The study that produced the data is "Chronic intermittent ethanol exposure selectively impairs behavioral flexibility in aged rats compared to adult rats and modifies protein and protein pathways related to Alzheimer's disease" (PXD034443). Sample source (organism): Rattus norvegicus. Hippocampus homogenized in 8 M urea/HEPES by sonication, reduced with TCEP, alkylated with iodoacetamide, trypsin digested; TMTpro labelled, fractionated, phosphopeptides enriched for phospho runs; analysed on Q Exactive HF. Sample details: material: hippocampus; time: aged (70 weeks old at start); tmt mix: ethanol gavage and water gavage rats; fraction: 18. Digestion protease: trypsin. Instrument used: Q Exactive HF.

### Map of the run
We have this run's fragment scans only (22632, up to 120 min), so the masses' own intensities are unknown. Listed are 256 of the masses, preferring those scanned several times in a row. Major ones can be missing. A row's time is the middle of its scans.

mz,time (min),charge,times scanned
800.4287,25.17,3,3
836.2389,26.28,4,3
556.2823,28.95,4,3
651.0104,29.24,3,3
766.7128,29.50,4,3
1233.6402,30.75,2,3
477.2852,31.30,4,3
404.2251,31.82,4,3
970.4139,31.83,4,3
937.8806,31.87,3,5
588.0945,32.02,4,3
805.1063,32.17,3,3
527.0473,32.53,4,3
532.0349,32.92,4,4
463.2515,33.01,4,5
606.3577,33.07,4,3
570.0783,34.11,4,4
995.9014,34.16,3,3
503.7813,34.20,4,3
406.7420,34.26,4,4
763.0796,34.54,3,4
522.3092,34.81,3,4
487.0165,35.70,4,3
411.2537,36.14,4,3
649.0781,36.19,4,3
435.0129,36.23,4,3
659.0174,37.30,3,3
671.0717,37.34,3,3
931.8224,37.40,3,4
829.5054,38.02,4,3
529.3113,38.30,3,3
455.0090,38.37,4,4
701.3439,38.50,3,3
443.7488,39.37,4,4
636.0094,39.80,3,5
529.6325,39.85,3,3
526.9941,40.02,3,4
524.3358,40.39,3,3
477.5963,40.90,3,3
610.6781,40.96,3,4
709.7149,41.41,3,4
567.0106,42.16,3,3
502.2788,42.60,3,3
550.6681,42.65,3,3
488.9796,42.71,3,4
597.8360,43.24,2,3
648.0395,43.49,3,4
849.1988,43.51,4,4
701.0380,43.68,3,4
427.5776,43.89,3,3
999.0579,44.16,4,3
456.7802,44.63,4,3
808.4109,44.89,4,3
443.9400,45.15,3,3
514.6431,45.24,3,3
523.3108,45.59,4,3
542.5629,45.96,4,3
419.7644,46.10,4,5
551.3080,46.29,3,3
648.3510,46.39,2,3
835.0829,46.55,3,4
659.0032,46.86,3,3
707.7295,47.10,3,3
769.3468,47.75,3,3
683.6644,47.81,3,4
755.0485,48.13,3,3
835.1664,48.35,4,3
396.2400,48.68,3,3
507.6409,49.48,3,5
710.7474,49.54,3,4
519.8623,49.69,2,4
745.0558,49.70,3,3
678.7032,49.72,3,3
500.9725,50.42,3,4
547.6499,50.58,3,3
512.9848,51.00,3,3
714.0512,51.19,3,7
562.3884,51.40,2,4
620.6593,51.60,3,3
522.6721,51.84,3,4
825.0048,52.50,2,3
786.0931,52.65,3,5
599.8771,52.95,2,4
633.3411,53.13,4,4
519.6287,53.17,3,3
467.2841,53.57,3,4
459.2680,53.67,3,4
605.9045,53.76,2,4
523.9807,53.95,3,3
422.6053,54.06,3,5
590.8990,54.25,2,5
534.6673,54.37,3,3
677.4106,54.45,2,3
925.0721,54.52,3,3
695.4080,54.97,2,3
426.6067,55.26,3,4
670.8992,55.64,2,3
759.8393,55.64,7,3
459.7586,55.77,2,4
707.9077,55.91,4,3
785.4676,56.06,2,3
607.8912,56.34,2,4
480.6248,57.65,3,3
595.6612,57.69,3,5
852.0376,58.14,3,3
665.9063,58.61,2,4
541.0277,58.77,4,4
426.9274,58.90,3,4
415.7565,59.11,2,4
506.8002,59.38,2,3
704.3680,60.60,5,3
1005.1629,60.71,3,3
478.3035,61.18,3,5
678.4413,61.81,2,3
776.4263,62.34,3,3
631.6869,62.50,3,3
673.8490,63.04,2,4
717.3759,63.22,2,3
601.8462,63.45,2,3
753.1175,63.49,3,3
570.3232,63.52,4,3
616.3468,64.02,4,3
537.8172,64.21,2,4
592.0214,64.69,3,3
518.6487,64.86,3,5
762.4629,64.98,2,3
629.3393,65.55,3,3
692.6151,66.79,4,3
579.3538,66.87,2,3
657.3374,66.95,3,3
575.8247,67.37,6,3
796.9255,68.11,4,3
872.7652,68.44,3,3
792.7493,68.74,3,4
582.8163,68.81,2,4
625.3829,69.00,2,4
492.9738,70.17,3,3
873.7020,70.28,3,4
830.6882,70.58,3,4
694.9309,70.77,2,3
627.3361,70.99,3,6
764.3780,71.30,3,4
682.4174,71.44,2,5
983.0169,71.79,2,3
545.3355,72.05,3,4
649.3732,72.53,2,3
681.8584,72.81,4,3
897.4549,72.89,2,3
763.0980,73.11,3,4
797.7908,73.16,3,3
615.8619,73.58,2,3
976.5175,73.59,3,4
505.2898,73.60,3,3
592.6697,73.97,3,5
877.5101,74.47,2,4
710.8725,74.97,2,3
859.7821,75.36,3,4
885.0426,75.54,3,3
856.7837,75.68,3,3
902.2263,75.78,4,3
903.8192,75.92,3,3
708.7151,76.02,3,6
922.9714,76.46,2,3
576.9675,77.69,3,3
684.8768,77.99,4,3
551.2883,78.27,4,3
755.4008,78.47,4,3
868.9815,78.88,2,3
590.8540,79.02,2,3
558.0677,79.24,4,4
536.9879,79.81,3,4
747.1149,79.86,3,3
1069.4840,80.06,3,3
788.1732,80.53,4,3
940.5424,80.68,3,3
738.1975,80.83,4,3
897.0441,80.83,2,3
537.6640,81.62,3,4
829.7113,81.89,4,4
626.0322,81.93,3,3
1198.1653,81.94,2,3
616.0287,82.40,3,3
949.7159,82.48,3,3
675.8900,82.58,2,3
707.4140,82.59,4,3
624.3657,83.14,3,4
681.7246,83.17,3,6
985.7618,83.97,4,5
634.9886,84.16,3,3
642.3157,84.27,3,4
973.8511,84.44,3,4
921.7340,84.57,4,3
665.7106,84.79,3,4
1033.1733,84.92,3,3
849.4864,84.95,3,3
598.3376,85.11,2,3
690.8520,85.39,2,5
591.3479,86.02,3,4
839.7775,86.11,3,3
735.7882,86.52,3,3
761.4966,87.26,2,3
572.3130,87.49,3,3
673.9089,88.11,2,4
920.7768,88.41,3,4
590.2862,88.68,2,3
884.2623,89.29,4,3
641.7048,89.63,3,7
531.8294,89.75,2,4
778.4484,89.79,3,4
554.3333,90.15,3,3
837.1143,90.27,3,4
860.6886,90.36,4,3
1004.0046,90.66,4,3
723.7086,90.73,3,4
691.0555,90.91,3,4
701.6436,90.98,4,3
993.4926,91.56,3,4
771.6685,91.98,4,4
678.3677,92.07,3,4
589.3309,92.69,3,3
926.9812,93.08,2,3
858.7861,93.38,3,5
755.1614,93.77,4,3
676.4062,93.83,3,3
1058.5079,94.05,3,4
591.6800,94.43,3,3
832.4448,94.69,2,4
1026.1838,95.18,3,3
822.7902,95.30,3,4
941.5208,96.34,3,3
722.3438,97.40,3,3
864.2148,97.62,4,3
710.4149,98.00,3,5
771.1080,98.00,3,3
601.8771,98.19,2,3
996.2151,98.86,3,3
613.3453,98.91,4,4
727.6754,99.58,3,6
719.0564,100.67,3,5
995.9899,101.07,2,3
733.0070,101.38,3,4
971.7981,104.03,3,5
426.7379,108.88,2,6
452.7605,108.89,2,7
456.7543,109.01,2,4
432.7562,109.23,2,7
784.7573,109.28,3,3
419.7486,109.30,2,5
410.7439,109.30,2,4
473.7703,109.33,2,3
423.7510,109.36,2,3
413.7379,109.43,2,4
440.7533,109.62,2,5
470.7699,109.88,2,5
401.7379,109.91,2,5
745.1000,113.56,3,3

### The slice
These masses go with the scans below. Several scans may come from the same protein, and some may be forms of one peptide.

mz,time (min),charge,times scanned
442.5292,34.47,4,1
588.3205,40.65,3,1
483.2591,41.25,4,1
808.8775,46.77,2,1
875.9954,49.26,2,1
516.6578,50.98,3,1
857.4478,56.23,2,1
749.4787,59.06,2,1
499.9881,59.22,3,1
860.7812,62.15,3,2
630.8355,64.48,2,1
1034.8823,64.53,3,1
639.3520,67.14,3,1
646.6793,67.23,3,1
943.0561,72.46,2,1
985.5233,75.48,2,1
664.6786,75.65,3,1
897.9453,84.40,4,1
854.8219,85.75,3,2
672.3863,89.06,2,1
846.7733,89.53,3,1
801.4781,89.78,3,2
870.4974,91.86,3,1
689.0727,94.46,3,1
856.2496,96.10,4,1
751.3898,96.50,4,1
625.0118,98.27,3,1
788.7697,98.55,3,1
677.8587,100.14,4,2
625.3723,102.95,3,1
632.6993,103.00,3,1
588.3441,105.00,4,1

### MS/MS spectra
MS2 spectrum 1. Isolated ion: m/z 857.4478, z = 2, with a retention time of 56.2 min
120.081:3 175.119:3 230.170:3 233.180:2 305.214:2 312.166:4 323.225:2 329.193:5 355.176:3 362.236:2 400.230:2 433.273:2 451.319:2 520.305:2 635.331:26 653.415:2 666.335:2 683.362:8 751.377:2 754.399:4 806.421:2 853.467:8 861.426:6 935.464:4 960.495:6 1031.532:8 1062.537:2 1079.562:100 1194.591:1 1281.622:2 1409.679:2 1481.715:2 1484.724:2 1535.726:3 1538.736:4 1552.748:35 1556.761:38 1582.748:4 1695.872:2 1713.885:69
Fragment annotation:
ion	m/z
y1	175.119
y3	329.193
y4	400.230
y6	683.362
y7	754.399
y8	853.467
y10	1079.562
y11	1194.591
y12	1281.622
b1	362.236
b2	433.273
b3	520.305
b4	635.331
b6	861.426
b7	960.495
b8	1031.532
y3-NH3	312.166
y6-NH3	666.335
y10-NH3	1062.537
precursor	1713.885
internal-APW	355.176
cleaved tag	305.214
Sequence: [TMTpro]-GASDPEVAPWAPGR
Estimated confidence: near certain, 99%

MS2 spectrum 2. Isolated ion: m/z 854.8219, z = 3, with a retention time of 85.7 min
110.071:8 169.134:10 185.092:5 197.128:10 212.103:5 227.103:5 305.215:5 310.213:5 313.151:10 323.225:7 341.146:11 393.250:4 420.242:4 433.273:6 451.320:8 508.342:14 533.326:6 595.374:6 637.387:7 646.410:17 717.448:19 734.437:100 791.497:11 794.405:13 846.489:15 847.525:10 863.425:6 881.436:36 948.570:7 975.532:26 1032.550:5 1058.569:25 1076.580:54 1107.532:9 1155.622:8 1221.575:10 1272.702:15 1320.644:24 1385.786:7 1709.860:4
Fragment annotation:
ion	m/z
y1	451.320
y2	508.342
y3	637.387
y4	734.437
y5	847.525
y6	948.570
b1	420.242
b2	533.326
b3	646.410
b4	717.448
b5	846.489
b6	975.532
b7	1076.580
b9	1272.702
b10	1385.786
b7-H2O	1058.569
b8-H2O	1155.622
internal-PV-CO	169.134
internal-PV	197.128
internal-PE	227.103
internal-PVL	310.213
cleaved tag	305.215
Sequence: [TMTpro]-DIIAEETPVLTQTLPEGK[TMTpro]
Estimated confidence: near certain, 99%

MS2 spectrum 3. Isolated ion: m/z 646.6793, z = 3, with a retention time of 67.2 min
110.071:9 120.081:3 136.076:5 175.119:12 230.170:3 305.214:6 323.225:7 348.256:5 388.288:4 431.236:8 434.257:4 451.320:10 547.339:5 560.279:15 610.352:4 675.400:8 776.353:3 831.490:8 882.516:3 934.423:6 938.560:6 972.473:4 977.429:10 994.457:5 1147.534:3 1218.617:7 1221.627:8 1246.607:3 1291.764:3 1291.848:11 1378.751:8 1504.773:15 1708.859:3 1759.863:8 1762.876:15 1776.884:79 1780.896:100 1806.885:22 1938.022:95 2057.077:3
Fragment annotation:
ion	m/z
y1	175.119
y4	431.236
y5	560.279
y9	994.457
y14	1504.773
b1	434.257
b2	547.339
b3	675.400
b5	831.490
b10	1378.751
y9-NH3	977.429
y11-NH3	1147.534
y12-NH3	1246.607
precursor	1938.022
cleaved tag	305.214
Sequence: [TMTpro]-ELQVGIPVTDEAGQR + a sodium ion in place of a proton (+21.982 Da) (site open)
Estimated confidence: very likely, 90%

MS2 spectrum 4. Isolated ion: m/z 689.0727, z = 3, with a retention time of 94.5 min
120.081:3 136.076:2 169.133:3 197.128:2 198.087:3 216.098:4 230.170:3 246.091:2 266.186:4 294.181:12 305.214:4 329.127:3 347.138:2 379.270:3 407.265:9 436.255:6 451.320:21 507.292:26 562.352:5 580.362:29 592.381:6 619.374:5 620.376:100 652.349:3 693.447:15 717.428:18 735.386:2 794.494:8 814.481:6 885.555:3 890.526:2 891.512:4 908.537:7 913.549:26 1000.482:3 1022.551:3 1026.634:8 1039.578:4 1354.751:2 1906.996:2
Fragment annotation:
ion	m/z
y1	451.320
y2	580.362
y3	693.447
y4	794.494
y5	908.537
y6	1039.578
b1	436.255
b2	507.292
b3	620.376
b4	717.428
b5	814.481
b6	913.549
b7	1026.634
y2-H2O	562.352
y5-H2O	890.526
y5-NH3	891.512
y6-NH3	1022.551
b10-H2O	1354.751
a3	592.381
a6	885.555
internal-PV-CO	169.133
internal-PV	197.128
internal-NT-H2O	198.087
internal-NT	216.098
internal-MN	246.091
internal-PPV	294.181
internal-MNT-H2O	329.127
internal-MNT	347.138
internal-IPPV	407.265
internal-PPVIMN	652.349
cleaved tag	305.214
Sequence: [TMTpro]-MAIPPVIMNTLEK[TMTpro]
Estimated confidence: near certain, 99%

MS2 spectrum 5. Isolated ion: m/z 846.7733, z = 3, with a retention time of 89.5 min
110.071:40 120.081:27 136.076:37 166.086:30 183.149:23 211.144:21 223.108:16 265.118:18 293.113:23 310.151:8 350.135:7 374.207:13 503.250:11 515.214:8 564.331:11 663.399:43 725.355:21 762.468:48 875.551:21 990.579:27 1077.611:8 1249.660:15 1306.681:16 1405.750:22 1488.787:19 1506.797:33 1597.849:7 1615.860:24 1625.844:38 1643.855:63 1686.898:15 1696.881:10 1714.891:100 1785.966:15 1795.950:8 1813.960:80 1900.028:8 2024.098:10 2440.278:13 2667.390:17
Fragment annotation:
ion	m/z
y1	166.086
y2	223.108
y4	515.214
y6	725.355
b3	564.331
b4	663.399
b5	762.468
b6	875.551
b7	990.579
b8	1077.611
b10	1249.660
b11	1306.681
b12	1405.750
b13	1506.797
b14	1643.855
b15	1714.891
b16	1813.960
b18	2024.098
b13-H2O	1488.787
b14-H2O	1625.844
b15-H2O	1696.881
b16-H2O	1795.950
a14	1615.860
a15	1686.898
a16	1785.966
internal-PI-CO	183.149
internal-PI	211.144
internal-YE-CO	265.118
internal-YE	293.113
internal-THA	310.151
internal-YEG	350.135
internal-PIY	374.207
internal-PIYE	503.250
imm H	110.071
imm F	120.081
imm Y	136.076
Sequence: [TMTpro]-TTGVVLDSGDGVTHAVPIYEGF
Estimated confidence: near certain, 99%

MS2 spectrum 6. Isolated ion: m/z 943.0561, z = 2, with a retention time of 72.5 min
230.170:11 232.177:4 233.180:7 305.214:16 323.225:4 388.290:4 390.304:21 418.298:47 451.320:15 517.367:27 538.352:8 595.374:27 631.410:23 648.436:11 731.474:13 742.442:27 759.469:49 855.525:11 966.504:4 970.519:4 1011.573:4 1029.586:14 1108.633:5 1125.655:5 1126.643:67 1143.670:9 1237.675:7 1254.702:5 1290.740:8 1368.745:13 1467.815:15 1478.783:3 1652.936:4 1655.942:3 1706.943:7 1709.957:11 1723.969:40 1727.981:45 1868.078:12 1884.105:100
Fragment annotation:
ion	m/z
y1	451.320
y2	538.352
y3	595.374
y4	742.442
y5	855.525
y7	1029.586
y8	1126.643
y9	1254.702
y10	1368.745
y11	1467.815
b1	418.298
b2	517.367
b3	631.410
b4	759.469
b8	1143.670
b9	1290.740
y7-H2O	1011.573
y8-H2O	1108.633
y9-NH3	1237.675
b8-H2O	1125.655
a1	390.304
a4	731.474
cleaved tag	305.214
Sequence: [TMTpro]-IVNQPSSLFGSK[TMTpro]
Estimated confidence: near certain, 99%

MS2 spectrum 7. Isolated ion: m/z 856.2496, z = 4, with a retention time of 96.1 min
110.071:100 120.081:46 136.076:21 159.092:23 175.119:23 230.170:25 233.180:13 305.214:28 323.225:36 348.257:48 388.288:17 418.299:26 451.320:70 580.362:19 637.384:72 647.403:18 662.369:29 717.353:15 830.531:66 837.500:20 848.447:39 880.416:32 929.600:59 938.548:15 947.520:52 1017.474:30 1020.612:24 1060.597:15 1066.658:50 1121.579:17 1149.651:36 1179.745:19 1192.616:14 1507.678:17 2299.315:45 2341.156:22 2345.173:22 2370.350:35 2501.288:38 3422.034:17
Fragment annotation: nothing assigned
Sequence: none found

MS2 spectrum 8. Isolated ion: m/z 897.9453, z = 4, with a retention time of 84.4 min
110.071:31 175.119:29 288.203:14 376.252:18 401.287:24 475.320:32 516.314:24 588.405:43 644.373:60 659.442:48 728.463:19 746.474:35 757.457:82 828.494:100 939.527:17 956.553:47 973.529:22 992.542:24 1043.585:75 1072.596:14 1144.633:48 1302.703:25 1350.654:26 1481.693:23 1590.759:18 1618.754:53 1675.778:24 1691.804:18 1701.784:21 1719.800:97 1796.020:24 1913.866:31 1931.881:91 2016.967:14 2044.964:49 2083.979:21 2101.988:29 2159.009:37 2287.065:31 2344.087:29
Fragment annotation:
ion	m/z
y1	175.119
y2	288.203
y3	401.287
y4	516.314
y5	644.373
y6	757.457
y7	828.494
y8	956.553
y9	1043.585
y10	1144.633
y12	1302.703
b1	376.252
b2	475.320
b3	588.405
b4	659.442
b5	746.474
b7	992.542
b10	1350.654
b11	1481.693
b12	1618.754
b13	1719.800
b15	1931.881
b16	2044.964
b17	2101.988
b18	2159.009
b19	2287.065
b20	2344.087
y8-NH3	939.527
b5-H2O	728.463
b13-H2O	1701.784
b15-H2O	1913.866
b17-H2O	2083.979
a12	1590.759
a13	1691.804
a16	2016.967
imm H	110.071
Sequence: [TMTpro]-AVLASMDNEN[Deamidated]MHTPDIGGQGTTSQAIQDIIR
Estimated confidence: toss-up, 60%
Lower-ranked matches: [TMTpro]-AVLASMDN[Deamidated]ENMHTPDIGGQGTTSQAIQDIIR, toss-up, 40%

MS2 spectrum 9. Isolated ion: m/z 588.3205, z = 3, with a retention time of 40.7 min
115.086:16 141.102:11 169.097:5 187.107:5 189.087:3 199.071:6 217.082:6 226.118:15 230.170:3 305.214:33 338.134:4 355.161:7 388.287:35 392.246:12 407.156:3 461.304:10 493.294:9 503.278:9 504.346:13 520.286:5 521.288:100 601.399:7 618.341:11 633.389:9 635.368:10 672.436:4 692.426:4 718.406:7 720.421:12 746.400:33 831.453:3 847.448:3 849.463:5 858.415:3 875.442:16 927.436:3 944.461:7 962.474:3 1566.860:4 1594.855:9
Fragment annotation:
ion	m/z
y6	746.400
b1	392.246
b2	521.288
b5	849.463
b2-H2O	503.278
b5-H2O	831.453
a2	493.294
cleaved tag	305.214
Sequence: [TMTpro]-SEARTPAANTERR
Estimated confidence: toss-up, 50%
Lower-ranked matches: something unlisted, toss-up, 50%

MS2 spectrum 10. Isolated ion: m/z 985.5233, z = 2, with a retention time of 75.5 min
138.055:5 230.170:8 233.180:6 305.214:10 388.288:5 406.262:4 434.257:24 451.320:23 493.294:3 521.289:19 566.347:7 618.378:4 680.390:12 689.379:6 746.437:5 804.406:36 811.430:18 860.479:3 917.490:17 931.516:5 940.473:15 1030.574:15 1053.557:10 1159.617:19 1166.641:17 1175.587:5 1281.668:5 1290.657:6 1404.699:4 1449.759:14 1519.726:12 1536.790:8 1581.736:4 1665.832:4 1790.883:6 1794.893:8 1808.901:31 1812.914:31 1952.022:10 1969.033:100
Fragment annotation:
ion	m/z
y1	451.320
y2	566.347
y3	680.390
y4	811.430
y5	940.473
y6	1053.557
y7	1166.641
y8	1281.668
y10	1449.759
y11	1536.790
b1	434.257
b2	521.289
b4	689.379
b5	804.406
b6	917.490
b7	1030.574
b8	1159.617
b9	1290.657
b10	1404.699
b11	1519.726
a1	406.262
a2	493.294
cleaved tag	305.214
Sequence: [TMTpro]-ESPADLLEMNDK[TMTpro]
Estimated confidence: near certain, 99%

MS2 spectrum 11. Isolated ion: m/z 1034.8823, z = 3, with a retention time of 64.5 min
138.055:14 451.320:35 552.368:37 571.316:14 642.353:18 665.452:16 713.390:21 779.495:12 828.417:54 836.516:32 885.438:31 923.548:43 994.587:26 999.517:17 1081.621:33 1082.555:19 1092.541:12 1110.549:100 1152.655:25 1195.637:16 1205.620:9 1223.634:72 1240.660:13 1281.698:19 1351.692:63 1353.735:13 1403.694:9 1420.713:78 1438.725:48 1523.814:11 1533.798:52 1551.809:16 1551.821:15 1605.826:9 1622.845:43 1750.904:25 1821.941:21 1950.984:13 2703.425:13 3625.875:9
Fragment annotation:
ion	m/z
y1	451.320
y2	552.368
y3	665.452
y4	779.495
y5	836.516
y6	923.548
y7	994.587
y8	1081.621
y9	1152.655
y10	1281.698
y13	1551.821
y21++	1195.637
b2	571.316
b3	642.353
b4	713.390
b5	828.417
b6	885.438
b8	1110.549
b9	1223.634
b10	1351.692
b11	1438.725
b12	1551.809
b13	1622.845
b14	1750.904
b15	1821.941
b16	1950.984
b8-H2O	1092.541
b9-H2O	1205.620
b11-H2O	1420.713
b12-H2O	1533.798
b13-NH3	1605.826
a8	1082.555
a12	1523.814
Sequence: [TMTpro]-EHAADGPQLQSLAQAEASASGNLTK[TMTpro]
Estimated confidence: near certain, 99%

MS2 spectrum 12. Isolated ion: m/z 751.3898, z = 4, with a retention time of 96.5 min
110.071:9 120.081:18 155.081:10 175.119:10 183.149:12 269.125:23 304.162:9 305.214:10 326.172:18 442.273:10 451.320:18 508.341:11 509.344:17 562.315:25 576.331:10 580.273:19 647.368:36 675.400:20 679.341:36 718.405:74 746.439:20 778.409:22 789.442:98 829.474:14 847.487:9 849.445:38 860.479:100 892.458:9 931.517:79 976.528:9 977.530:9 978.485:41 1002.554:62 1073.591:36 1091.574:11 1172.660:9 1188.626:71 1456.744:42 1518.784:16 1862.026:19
Fragment annotation:
ion	m/z
y1	175.119
y2	304.162
y4	580.273
y5	679.341
y6	778.409
y7	849.445
y8	978.485
y9	1091.574
y10	1188.626
y13	1456.744
b3	576.331
b4	647.368
b5	718.405
b6	789.442
b7	860.479
b8	931.517
b9	1002.554
b10	1073.591
b11	1172.660
internal-PG	155.081
internal-PGN	269.125
imm F	120.081
cleaved tag	305.214
Sequence: [TMTpro]-EAAAAAAAAAVASSEPGNPLEAVVFEER
Estimated confidence: near certain, 99%

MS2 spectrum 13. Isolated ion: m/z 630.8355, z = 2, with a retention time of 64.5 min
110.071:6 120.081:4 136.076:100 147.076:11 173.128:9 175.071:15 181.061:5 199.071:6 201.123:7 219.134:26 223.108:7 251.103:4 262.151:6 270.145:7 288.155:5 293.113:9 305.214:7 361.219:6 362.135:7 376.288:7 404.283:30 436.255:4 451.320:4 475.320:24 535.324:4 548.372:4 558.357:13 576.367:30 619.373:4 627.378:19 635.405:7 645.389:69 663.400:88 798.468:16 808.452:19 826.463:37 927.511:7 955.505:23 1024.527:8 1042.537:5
Fragment annotation:
ion	m/z
y2	219.134
b1	404.283
b2	475.320
b3	576.367
b4	663.400
b5	826.463
b6	955.505
b7	1042.537
y2-H2O	201.123
y3-H2O	288.155
b3-H2O	558.357
b4-H2O	645.389
b5-H2O	808.452
b7-H2O	1024.527
a1	376.288
a3	548.372
a4	635.405
a5	798.468
a6	927.511
internal-SS-CO	147.076
internal-SS	175.071
internal-SY-CO	223.108
internal-SY	251.103
internal-YE	293.113
imm Y	136.076
cleaved tag	305.214
Sequence: [TMTpro]-VATSYESSL
Estimated confidence: near certain, 99%

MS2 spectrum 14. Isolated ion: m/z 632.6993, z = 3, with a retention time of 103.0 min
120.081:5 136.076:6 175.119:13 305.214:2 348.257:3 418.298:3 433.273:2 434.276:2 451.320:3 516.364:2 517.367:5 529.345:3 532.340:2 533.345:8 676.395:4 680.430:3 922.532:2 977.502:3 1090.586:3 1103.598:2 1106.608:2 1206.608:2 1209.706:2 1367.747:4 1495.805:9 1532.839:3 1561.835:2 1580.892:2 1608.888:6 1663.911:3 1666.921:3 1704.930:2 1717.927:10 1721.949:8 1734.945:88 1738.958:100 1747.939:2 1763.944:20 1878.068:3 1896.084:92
Fragment annotation:
ion	m/z
y1	175.119
y4	529.345
b5	676.395
b11	1367.747
b12	1495.805
b13	1608.888
y8-NH3	977.502
y9-NH3	1090.586
a13	1580.892
precursor	1896.084
cleaved tag	305.214
Sequence: [TMTpro]-GSGVALLSNLEQLLR plus a sodium ion in place of a proton (+21.982 Da), site not determined
Estimated confidence: toss-up, 40%
Lower-ranked matches: something unlisted, toss-up, 60%

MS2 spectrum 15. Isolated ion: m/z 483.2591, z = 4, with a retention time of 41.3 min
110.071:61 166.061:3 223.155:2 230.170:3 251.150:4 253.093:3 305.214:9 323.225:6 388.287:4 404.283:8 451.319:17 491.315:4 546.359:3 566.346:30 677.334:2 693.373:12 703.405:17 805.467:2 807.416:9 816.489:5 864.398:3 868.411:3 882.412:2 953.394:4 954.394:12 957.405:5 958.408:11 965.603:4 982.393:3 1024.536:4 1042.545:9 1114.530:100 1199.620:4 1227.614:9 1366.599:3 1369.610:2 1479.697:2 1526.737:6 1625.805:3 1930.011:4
Fragment annotation:
ion	m/z
y1	451.319
y2	566.346
y3	703.405
y4	816.489
y6	1024.536
y11	1526.737
b1	404.283
b2	491.315
b4	693.373
b5	807.416
b8	1114.530
b9	1227.614
b11	1479.697
a9	1199.620
precursor	1930.011
internal-LH-CO	223.155
internal-LH	251.150
internal-HD	253.093
imm H	110.071
cleaved tag	305.214
Sequence: [TMTpro]-VSSDNVADLHDK[TMTpro] + a sodium ion in place of a proton (+21.982 Da) (site open)
Estimated confidence: very likely, 90%

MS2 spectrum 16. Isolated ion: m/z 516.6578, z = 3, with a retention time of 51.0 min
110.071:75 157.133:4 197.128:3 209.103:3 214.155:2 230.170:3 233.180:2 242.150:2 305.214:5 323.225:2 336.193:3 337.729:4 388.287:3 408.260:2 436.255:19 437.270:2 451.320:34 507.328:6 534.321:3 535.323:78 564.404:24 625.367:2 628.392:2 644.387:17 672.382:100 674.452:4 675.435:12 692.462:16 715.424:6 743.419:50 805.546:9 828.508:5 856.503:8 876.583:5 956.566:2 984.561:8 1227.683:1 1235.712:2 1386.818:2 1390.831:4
Fragment annotation:
ion	m/z
y1	451.320
y2	564.404
y3	692.462
y4	805.546
y5	876.583
y6++	507.328
b1	436.255
b2	535.323
b3	672.382
b4	743.419
b5	856.503
b6	984.561
y3-H2O	674.452
y3-NH3	675.435
a1	408.260
a3	644.387
a4	715.424
a5	828.508
a6	956.566
internal-HA	209.103
internal-IQ-CO	214.155
internal-IQ	242.150
imm H	110.071
cleaved tag	305.214
Sequence: [TMTpro]-MVHAIQIK[TMTpro]
Estimated confidence: near certain, 99%

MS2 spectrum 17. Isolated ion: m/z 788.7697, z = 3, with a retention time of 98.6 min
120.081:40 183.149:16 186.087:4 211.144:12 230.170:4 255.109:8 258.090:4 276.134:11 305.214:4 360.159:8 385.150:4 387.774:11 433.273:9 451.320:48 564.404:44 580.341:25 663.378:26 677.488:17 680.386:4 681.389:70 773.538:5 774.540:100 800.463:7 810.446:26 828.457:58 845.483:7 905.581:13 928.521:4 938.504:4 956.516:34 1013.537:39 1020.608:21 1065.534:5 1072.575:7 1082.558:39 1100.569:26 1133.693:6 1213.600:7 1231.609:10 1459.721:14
Fragment annotation:
ion	m/z
y1	451.320
y2	564.404
y3	677.488
y4	774.540
y4++	387.774
y5	905.581
y6	1020.608
y7	1133.693
b2	433.273
b3	580.341
b4	681.389
b5	828.457
b6	956.516
b7	1013.537
b8	1100.569
b9	1231.609
b11	1459.721
b4-H2O	663.378
b5-H2O	810.446
b6-H2O	938.504
b8-H2O	1082.558
b9-H2O	1213.600
a5	800.463
a6	928.521
a8	1072.575
internal-PL-CO	183.149
internal-QG	186.087
internal-PL	211.144
internal-FQ	276.134
internal-MID	360.159
imm F	120.081
cleaved tag	305.214
Sequence: [TMTpro]-GAFTFQGSMIDMPLLK[TMTpro]
Estimated confidence: near certain, 99%

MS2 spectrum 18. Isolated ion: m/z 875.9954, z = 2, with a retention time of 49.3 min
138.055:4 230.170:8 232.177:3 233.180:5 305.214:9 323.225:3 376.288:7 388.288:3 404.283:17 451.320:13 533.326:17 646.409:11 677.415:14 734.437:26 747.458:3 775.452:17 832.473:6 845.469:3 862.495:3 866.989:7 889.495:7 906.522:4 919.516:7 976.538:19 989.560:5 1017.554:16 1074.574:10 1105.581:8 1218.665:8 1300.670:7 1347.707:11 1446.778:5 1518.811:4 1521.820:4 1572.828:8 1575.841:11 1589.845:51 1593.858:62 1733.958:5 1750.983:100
Fragment annotation:
ion	m/z
y1	451.320
y3	677.415
y4	734.437
y5	862.495
y6	919.516
y7	976.538
y8	1105.581
y9	1218.665
y10	1347.707
b1	404.283
b2	533.326
b3	646.409
b4	775.452
b5	832.473
b6	889.495
b7	1017.554
b8	1074.574
b10	1300.670
y5-NH3	845.469
a1	376.288
a4	747.458
a7	989.560
precursor-H2O++	866.989
precursor	1750.983
cleaved tag	305.214
Sequence: [TMTpro]-VELEGGQGPEK[TMTpro]
Estimated confidence: near certain, 99%

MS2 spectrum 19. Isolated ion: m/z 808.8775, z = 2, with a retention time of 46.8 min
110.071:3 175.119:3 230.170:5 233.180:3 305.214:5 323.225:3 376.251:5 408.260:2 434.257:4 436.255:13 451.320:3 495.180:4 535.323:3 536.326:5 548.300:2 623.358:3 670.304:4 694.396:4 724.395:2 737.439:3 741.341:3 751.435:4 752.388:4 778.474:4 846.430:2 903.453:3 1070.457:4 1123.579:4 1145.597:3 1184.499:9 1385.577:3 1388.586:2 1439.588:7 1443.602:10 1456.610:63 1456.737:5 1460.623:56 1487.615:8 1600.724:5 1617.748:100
Fragment annotation:
ion	m/z
y1	175.119
y3	495.180
b1	434.257
b2	548.300
b4	752.388
a4	724.395
cleaved tag	305.214
Sequence: [TMTpro]-ENGFGLAEC[Carbamidomethyl]C[Carbamidomethyl]R
Estimated confidence: very likely, 90%

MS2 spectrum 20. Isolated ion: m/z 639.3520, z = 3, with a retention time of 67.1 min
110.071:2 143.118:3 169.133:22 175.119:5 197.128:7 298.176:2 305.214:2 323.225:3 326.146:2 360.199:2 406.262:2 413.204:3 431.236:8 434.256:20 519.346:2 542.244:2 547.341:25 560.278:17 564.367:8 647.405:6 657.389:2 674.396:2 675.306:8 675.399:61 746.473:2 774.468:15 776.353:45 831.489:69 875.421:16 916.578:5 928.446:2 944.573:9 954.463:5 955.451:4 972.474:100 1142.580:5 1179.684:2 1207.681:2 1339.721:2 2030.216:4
Against scan 3, the neutral mass is about 21.98 Da lighter. Recurring here: that scan's b1, b2, b3, b5, y1, y4 and y5. Moved by the same mass: that scan's y9 to 972.474.
Fragment annotation:
ion	m/z
y1	175.119
y3	360.199
y4	431.236
y5	560.278
y6	675.306
y7	776.353
y8	875.421
y9	972.474
y11	1142.580
b1	434.256
b2	547.341
b3	675.399
b4	774.468
b5	831.489
b6	944.573
y9-H2O	954.463
y9-NH3	955.451
b3-H2O	657.389
a1	406.262
a2	519.346
a3	647.405
a4	746.473
a6	916.578
internal-PV-CO	169.133
internal-PV	197.128
internal-PVT	298.176
internal-PVTD	413.204
internal-PVTDE	542.244
cleaved tag	305.214
Sequence: [TMTpro]-ELQVGIPVTDEAGQR
Estimated confidence: near certain, 99%

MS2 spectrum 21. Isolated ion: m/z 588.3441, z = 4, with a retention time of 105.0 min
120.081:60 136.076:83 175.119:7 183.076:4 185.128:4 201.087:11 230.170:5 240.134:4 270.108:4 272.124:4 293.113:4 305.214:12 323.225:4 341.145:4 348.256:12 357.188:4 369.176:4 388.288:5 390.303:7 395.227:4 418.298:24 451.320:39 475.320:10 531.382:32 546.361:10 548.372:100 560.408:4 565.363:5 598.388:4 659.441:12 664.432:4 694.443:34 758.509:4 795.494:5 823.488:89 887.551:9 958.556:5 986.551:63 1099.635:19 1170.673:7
Fragment annotation:
ion	m/z
y1	451.320
y2	548.372
b1	418.298
b2	531.382
b3	694.443
b4	823.488
b5	986.551
b6	1099.635
b7	1170.673
a1	390.303
a4	795.494
a5	958.556
internal-AE-H2O	183.076
internal-LA	185.128
internal-AE	201.087
internal-AEA	272.124
internal-YE	293.113
imm F	120.081
imm Y	136.076
cleaved tag	305.214
Sequence: [TMTpro]-ILYEYLAEASVVFPK[TMTpro]
Estimated confidence: near certain, 99%

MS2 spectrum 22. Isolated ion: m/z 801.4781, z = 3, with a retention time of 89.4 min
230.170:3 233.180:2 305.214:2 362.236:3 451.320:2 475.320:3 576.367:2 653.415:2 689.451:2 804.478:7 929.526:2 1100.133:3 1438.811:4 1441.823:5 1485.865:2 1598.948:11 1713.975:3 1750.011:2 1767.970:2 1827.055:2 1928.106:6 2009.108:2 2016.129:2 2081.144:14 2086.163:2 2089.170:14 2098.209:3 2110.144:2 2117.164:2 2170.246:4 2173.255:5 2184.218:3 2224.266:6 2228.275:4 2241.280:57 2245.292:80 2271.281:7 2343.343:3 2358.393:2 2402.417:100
Fragment annotation:
ion	m/z
y1	451.320
y8	1485.865
y9	1598.948
y11	1827.055
y12	1928.106
b1	362.236
b2	475.320
b3	576.367
b5	804.478
precursor	2402.417
cleaved tag	305.214
Sequence: [TMTpro]-GLTEVLS[Phospho]PAPLGK[TMTpro]K[TMTpro]
Estimated confidence: toss-up, 45%
Lower-ranked matches: something unlisted, toss-up, 55%

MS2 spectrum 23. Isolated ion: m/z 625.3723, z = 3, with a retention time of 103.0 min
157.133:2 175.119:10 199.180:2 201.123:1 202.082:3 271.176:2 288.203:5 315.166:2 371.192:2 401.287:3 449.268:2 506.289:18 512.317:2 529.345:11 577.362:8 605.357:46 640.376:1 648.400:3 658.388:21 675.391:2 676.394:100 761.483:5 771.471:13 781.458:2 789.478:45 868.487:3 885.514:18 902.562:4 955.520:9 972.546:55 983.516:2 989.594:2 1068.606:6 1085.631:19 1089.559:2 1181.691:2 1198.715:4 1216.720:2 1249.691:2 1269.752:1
Fragment annotation:
ion	m/z
y1	175.119
y2	288.203
y3	401.287
y4	529.345
y5	658.388
y6	771.471
y7	885.514
y8	972.546
y9	1085.631
y10	1198.715
y11	1269.752
b2	449.268
b3	506.289
b4	605.357
b5	676.394
b6	789.478
b7	902.562
b8	989.594
b10	1216.720
y2-NH3	271.176
y4-NH3	512.317
y5-H2O	640.376
y7-NH3	868.487
y8-NH3	955.520
y9-NH3	1068.606
y10-NH3	1181.691
a4	577.362
a5	648.400
a6	761.483
internal-LS	201.123
internal-SN	202.082
internal-LSN	315.166
internal-LEQ	371.192
Sequence: [TMTpro]-GSGVALLSNLEQLLR
Estimated confidence: near certain, 99%

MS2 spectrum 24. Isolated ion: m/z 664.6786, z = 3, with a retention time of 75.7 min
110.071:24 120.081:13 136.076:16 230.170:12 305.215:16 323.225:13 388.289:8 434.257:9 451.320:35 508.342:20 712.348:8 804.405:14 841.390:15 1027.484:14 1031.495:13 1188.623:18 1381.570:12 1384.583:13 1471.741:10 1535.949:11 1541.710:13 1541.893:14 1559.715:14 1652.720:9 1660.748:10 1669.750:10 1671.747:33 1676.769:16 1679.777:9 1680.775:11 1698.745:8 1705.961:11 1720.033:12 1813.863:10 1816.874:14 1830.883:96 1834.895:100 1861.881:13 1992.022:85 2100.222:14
Fragment annotation:
ion	m/z
y1	451.320
y7	1188.623
y10	1471.741
b1	434.257
b5	804.405
b11	1541.710
precursor	1992.022
cleaved tag	305.215
Sequence: [TMTpro]-ESPADLLEMNDK[TMTpro], carrying a sodium ion in place of a proton (+21.982 Da) at an undetermined site
Estimated confidence: long shot, 30%
Lower-ranked matches: something unlisted, likely, 70%

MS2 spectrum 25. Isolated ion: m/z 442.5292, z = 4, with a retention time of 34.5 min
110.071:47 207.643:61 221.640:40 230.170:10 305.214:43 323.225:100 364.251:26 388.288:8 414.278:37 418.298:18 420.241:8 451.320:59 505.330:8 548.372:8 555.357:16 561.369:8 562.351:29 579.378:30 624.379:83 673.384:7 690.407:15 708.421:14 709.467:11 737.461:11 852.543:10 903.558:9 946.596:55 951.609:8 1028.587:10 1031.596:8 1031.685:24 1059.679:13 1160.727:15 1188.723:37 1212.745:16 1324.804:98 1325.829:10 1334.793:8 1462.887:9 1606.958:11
Fragment annotation:
ion	m/z
y1	451.320
y5	1212.745
y6	1325.829
b1++	221.640
b2	555.357
a1	414.278
imm H	110.071
cleaved tag	305.214
Sequence: [TMTpro]-HLEEAK[TMTpro]K[TMTpro]
Estimated confidence: very likely, 90%

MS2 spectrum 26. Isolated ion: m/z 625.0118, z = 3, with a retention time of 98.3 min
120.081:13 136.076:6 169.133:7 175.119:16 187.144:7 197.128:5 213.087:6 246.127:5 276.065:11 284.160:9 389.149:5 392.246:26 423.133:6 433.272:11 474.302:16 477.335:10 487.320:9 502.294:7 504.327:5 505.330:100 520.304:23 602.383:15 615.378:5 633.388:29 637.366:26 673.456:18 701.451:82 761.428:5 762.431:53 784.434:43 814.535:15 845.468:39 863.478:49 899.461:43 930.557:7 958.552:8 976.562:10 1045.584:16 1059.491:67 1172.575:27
Fragment annotation:
ion	m/z
y1	175.119
y4	474.302
y5	637.366
y6	784.434
y7	899.461
y8	1059.491
y9	1172.575
b1	392.246
b2	505.330
b3	602.383
b4	701.451
b5	814.535
b2-H2O	487.320
a2	477.335
a4	673.456
internal-PV-CO	169.133
internal-PV	197.128
internal-C[Carbamidomethyl]D	276.065
internal-IC[Carbamidomethyl]D	389.149
internal-C[Carbamidomethyl]DF	423.133
imm F	120.081
imm Y	136.076
Sequence: [TMTpro]-SIPVIC[Carbamidomethyl]DFYSLVR
Estimated confidence: near certain, 99%

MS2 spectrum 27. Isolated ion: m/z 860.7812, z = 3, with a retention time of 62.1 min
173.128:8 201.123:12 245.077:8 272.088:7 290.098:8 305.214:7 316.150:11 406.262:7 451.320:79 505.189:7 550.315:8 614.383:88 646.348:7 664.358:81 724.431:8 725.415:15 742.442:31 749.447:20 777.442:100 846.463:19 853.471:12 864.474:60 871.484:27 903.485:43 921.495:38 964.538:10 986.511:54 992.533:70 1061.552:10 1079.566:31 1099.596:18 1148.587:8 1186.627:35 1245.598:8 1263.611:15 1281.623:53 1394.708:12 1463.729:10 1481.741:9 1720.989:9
Fragment annotation:
ion	m/z
y1	451.320
y2	614.383
y3	742.442
y4	871.484
y5	986.511
y6	1099.596
y7	1186.627
b1	406.262
b3	550.315
b4	664.358
b5	777.442
b6	864.474
b7	921.495
b8	992.533
b9	1079.566
b11	1281.623
b12	1394.708
b13	1481.741
y3-H2O	724.431
y3-NH3	725.415
y4-H2O	853.471
b4-H2O	646.348
b6-H2O	846.463
b7-H2O	903.485
b9-H2O	1061.552
b10-H2O	1148.587
b11-H2O	1263.611
b13-H2O	1463.729
a5	749.447
a8	964.538
internal-IS-CO	173.128
internal-IS	201.123
internal-DE	245.077
internal-SSD-H2O	272.088
internal-SSD	290.098
internal-SDI	316.150
cleaved tag	305.214
Sequence: [TMTpro]-TGSNISGASSDISLDEQYK[TMTpro]
Estimated confidence: near certain, 99%

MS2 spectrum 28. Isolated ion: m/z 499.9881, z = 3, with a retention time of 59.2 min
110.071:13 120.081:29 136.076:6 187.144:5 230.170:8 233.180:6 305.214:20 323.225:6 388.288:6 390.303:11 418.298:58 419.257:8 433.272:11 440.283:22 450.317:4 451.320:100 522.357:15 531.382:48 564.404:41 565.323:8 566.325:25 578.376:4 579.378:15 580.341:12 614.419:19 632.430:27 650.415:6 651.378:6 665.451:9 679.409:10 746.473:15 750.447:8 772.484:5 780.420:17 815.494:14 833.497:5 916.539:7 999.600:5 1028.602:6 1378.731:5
Fragment annotation:
ion	m/z
y1	451.320
y2	564.404
y3	665.451
b1	418.298
b2	531.382
b3	632.430
b4	746.473
b5	833.497
b3-H2O	614.419
b5-H2O	815.494
b6-H2O	916.539
a1	390.303
cleaved tag	305.214
Sequence: [TMTpro]-IITNSTLK[TMTpro]
Estimated confidence: near certain, 99%

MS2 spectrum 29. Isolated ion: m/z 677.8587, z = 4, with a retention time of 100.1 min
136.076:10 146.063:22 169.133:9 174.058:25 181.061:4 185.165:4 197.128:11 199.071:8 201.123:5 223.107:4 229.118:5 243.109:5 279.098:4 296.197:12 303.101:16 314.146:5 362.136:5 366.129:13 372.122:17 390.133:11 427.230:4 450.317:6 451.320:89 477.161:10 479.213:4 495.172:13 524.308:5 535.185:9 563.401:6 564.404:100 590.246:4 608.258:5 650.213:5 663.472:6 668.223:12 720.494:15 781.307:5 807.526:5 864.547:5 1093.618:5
Fragment annotation:
ion	m/z
y1	451.320
y2	564.404
y3	663.472
y4	720.494
y5	807.526
y6	864.547
y8	1093.618
b1	174.058
b2	303.101
b3	390.133
b5	668.223
b6	781.307
b3-H2O	372.122
b4-H2O	535.185
b5-H2O	650.213
a1	146.063
a3	362.136
internal-PV-CO	169.133
internal-PV	197.128
internal-DI-CO	201.123
internal-DI	229.118
internal-NQ	243.109
internal-YD	279.098
internal-PVV	296.197
internal-ANQ	314.146
internal-SYD	366.129
internal-IANQ	427.230
internal-SYDI	479.213
internal-ESYD	495.172
internal-PVVID	524.308
imm Y	136.076
Sequence: [Acetyl]-MESYDIIANQPVVIDNGSGVIK[TMTpro]
Estimated confidence: near certain, 99%

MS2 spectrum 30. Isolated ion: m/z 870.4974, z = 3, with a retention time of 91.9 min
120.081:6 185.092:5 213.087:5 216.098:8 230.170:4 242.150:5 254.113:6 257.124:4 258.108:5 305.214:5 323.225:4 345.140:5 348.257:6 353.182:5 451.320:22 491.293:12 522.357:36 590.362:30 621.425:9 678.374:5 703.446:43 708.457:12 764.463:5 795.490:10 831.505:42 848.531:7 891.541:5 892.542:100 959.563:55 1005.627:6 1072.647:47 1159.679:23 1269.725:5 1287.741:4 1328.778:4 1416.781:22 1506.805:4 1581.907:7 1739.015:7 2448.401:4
Fragment annotation:
ion	m/z
y1	451.320
y2	522.357
y3	621.425
y4	708.457
y5	795.490
y6	892.542
y7	1005.627
b1	491.293
b2	590.362
b3	703.446
b4	831.505
b5	959.563
b6	1072.647
b7	1159.679
b8	1287.741
b9	1416.781
b8-H2O	1269.725
internal-PS	185.092
internal-SQ	216.098
internal-LQ	242.150
internal-QQ	257.124
internal-QE	258.108
internal-SQE	345.140
cleaved tag	305.214
Sequence: [TMTpro]-WVLQQLSQETSLPSSVAK[TMTpro]
Estimated confidence: near certain, 99%

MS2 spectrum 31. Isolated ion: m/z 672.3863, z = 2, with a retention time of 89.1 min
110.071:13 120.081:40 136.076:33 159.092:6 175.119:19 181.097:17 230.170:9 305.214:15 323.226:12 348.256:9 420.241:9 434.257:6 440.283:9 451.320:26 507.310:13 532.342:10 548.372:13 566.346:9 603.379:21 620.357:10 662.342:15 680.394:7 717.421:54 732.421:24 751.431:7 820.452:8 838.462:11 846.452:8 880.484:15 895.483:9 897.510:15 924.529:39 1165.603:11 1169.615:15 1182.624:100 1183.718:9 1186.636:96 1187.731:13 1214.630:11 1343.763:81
Fragment annotation:
ion	m/z
y1	175.119
y8	924.529
b1	420.241
b3	680.394
b4	751.431
b5	838.462
b5-H2O	820.452
precursor	1343.763
imm F	120.081
cleaved tag	305.214
Sequence: [TMTpro]-DFLASLAFR
Estimated confidence: near certain, 99%

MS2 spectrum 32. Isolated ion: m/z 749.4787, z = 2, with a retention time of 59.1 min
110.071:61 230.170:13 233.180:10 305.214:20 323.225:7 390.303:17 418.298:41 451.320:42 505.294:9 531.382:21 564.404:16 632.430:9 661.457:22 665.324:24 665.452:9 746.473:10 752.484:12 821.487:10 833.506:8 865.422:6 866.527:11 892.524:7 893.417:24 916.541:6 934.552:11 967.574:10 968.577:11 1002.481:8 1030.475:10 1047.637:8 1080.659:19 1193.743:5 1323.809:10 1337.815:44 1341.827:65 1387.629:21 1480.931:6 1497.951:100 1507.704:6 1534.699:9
Same neutral mass as scan 28, in a different charge state and at about the same time. Recurring here: scan 28's b1, b2, b3, b4, b5, y1, y2 and y3.
Fragment annotation:
ion	m/z
y1	451.320
y2	564.404
y3	665.452
y4	752.484
y5	866.527
y6	967.574
y7	1080.659
b1	418.298
b2	531.382
b3	632.430
b4	746.473
b5	833.506
b6	934.552
b7	1047.637
b6-H2O	916.541
a1	390.303
precursor	1497.951
cleaved tag	305.214
y6 isotope	968.577
Sequence: [TMTpro]-IITNSTLK[TMTpro]
Estimated confidence: near certain, 99%

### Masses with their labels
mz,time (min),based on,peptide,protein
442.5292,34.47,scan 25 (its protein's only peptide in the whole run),[TMTpro]-HLEEAK[TMTpro]K[TMTpro],Cep164 (rests on one peptide)
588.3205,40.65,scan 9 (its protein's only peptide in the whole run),[TMTpro]-SEARTPAANTERR (only a guess),"RCG22504 (A6INJ0), if the peptide is right (rests on one peptide)"
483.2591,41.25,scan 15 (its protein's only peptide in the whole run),"[TMTpro]-VSSDNVADLHDK[TMTpro], carrying a sodium ion in place of a proton (+21.982 Da) at an undetermined site",Psmb5 (rests on one peptide)
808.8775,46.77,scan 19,[TMTpro]-ENGFGLAEC[Carbamidomethyl]C[Carbamidomethyl]R,Huwe1
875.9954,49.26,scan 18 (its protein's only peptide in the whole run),[TMTpro]-VELEGGQGPEK[TMTpro],Itga7 (rests on one peptide)
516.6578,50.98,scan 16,[TMTpro]-MVHAIQIK[TMTpro],Nf1
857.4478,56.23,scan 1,[TMTpro]-GASDPEVAPWAPGR,Mtch1
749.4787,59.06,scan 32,[TMTpro]-IITNSTLK[TMTpro],a variant or close relative of Nf1
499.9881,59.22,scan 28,[TMTpro]-IITNSTLK[TMTpro],a variant or close relative of Nf1
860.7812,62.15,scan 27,[TMTpro]-TGSNISGASSDISLDEQYK[TMTpro],Osbp
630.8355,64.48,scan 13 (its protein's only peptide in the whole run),[TMTpro]-VATSYESSL,Brsk2 (rests on one peptide)
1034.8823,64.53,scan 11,[TMTpro]-EHAADGPQLQSLAQAEASASGNLTK[TMTpro],Akap12
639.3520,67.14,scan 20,[TMTpro]-ELQVGIPVTDEAGQR,Sfxn3
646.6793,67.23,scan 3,"[TMTpro]-ELQVGIPVTDEAGQR plus a sodium ion in place of a proton (+21.982 Da), site not determined",Sfxn3
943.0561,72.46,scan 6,[TMTpro]-IVNQPSSLFGSK[TMTpro],Huwe1
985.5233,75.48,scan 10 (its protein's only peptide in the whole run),[TMTpro]-ESPADLLEMNDK[TMTpro],Rtn3 (rests on one peptide)
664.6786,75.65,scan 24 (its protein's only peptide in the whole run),[TMTpro]-ESPADLLEMNDK[TMTpro] with a sodium ion in place of a proton (+21.982 Da) (unlocalised) (only a guess),"Rtn3, if the peptide is right (rests on one peptide)"
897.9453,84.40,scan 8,[TMTpro]-AVLASMDNEN[Deamidated]MHTPDIGGQGTTSQAIQDIIR (site uncertain),Idh3g
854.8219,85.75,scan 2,[TMTpro]-DIIAEETPVLTQTLPEGK[TMTpro],Akap12
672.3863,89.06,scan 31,[TMTpro]-DFLASLAFR,Th
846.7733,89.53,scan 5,[TMTpro]-TTGVVLDSGDGVTHAVPIYEGF,Actr1a
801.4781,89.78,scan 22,[TMTpro]-GLTEVLS[Phospho]PAPLGK[TMTpro]K[TMTpro] (only a guess),"Csmd2, if the peptide is right"
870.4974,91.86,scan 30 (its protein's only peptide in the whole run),[TMTpro]-WVLQQLSQETSLPSSVAK[TMTpro],Ptar1 (rests on one peptide)
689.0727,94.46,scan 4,[TMTpro]-MAIPPVIMNTLEK[TMTpro],Sfxn3
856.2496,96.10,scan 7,not assigned,-
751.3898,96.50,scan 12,[TMTpro]-EAAAAAAAAAVASSEPGNPLEAVVFEER,Th
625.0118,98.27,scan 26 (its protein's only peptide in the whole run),[TMTpro]-SIPVIC[Carbamidomethyl]DFYSLVR,Hsdl1 (rests on one peptide)
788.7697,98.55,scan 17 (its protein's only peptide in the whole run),[TMTpro]-GAFTFQGSMIDMPLLK[TMTpro],Clybl (rests on one peptide)
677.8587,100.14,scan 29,[Acetyl]-MESYDIIANQPVVIDNGSGVIK[TMTpro],a variant or close relative of Actr1a
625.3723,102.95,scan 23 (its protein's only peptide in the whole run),[TMTpro]-GSGVALLSNLEQLLR,Tmem38a (rests on one peptide)
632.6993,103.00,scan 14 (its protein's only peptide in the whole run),[TMTpro]-GSGVALLSNLEQLLR with a sodium ion in place of a proton (+21.982 Da); the site is not settled (only a guess),"Tmem38a, if the peptide is right (rests on one peptide)"
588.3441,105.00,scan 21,[TMTpro]-ILYEYLAEASVVFPK[TMTpro],Nf1

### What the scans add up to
- Scans 2 and 11: 2 peptides of A-kinase anchor protein 12 (Akap12, Q5QD51). These scans cover residues 920-937 and 1611-1635 of its 1687 residues.
- Scans 3, 4 and 20: 2 peptides of Sideroflexin-3 (Sfxn3, Q9JHY2). These scans cover residues 199-213 and 240-252 of its 321 residues.
- Scans 5 and 29: 2 peptides of Alpha-centractin (Actr1a, P85515) or of its close relatives.
- Scans 6 and 19: 2 peptides of E3 ubiquitin-protein ligase HUWE1 (Huwe1, P51593). These scans cover residues 174-184 and 2333-2344 of its 4454 residues.
- Scans 12 and 31: 2 peptides of Tyrosine 3-monooxygenase (Th, P04177). These scans cover residues 50-77 and 299-307 of its 498 residues.
- Scans 16, 21, 28 and 32: 3 peptides of Neurofibromin (Nf1, P97526) or of its close relatives.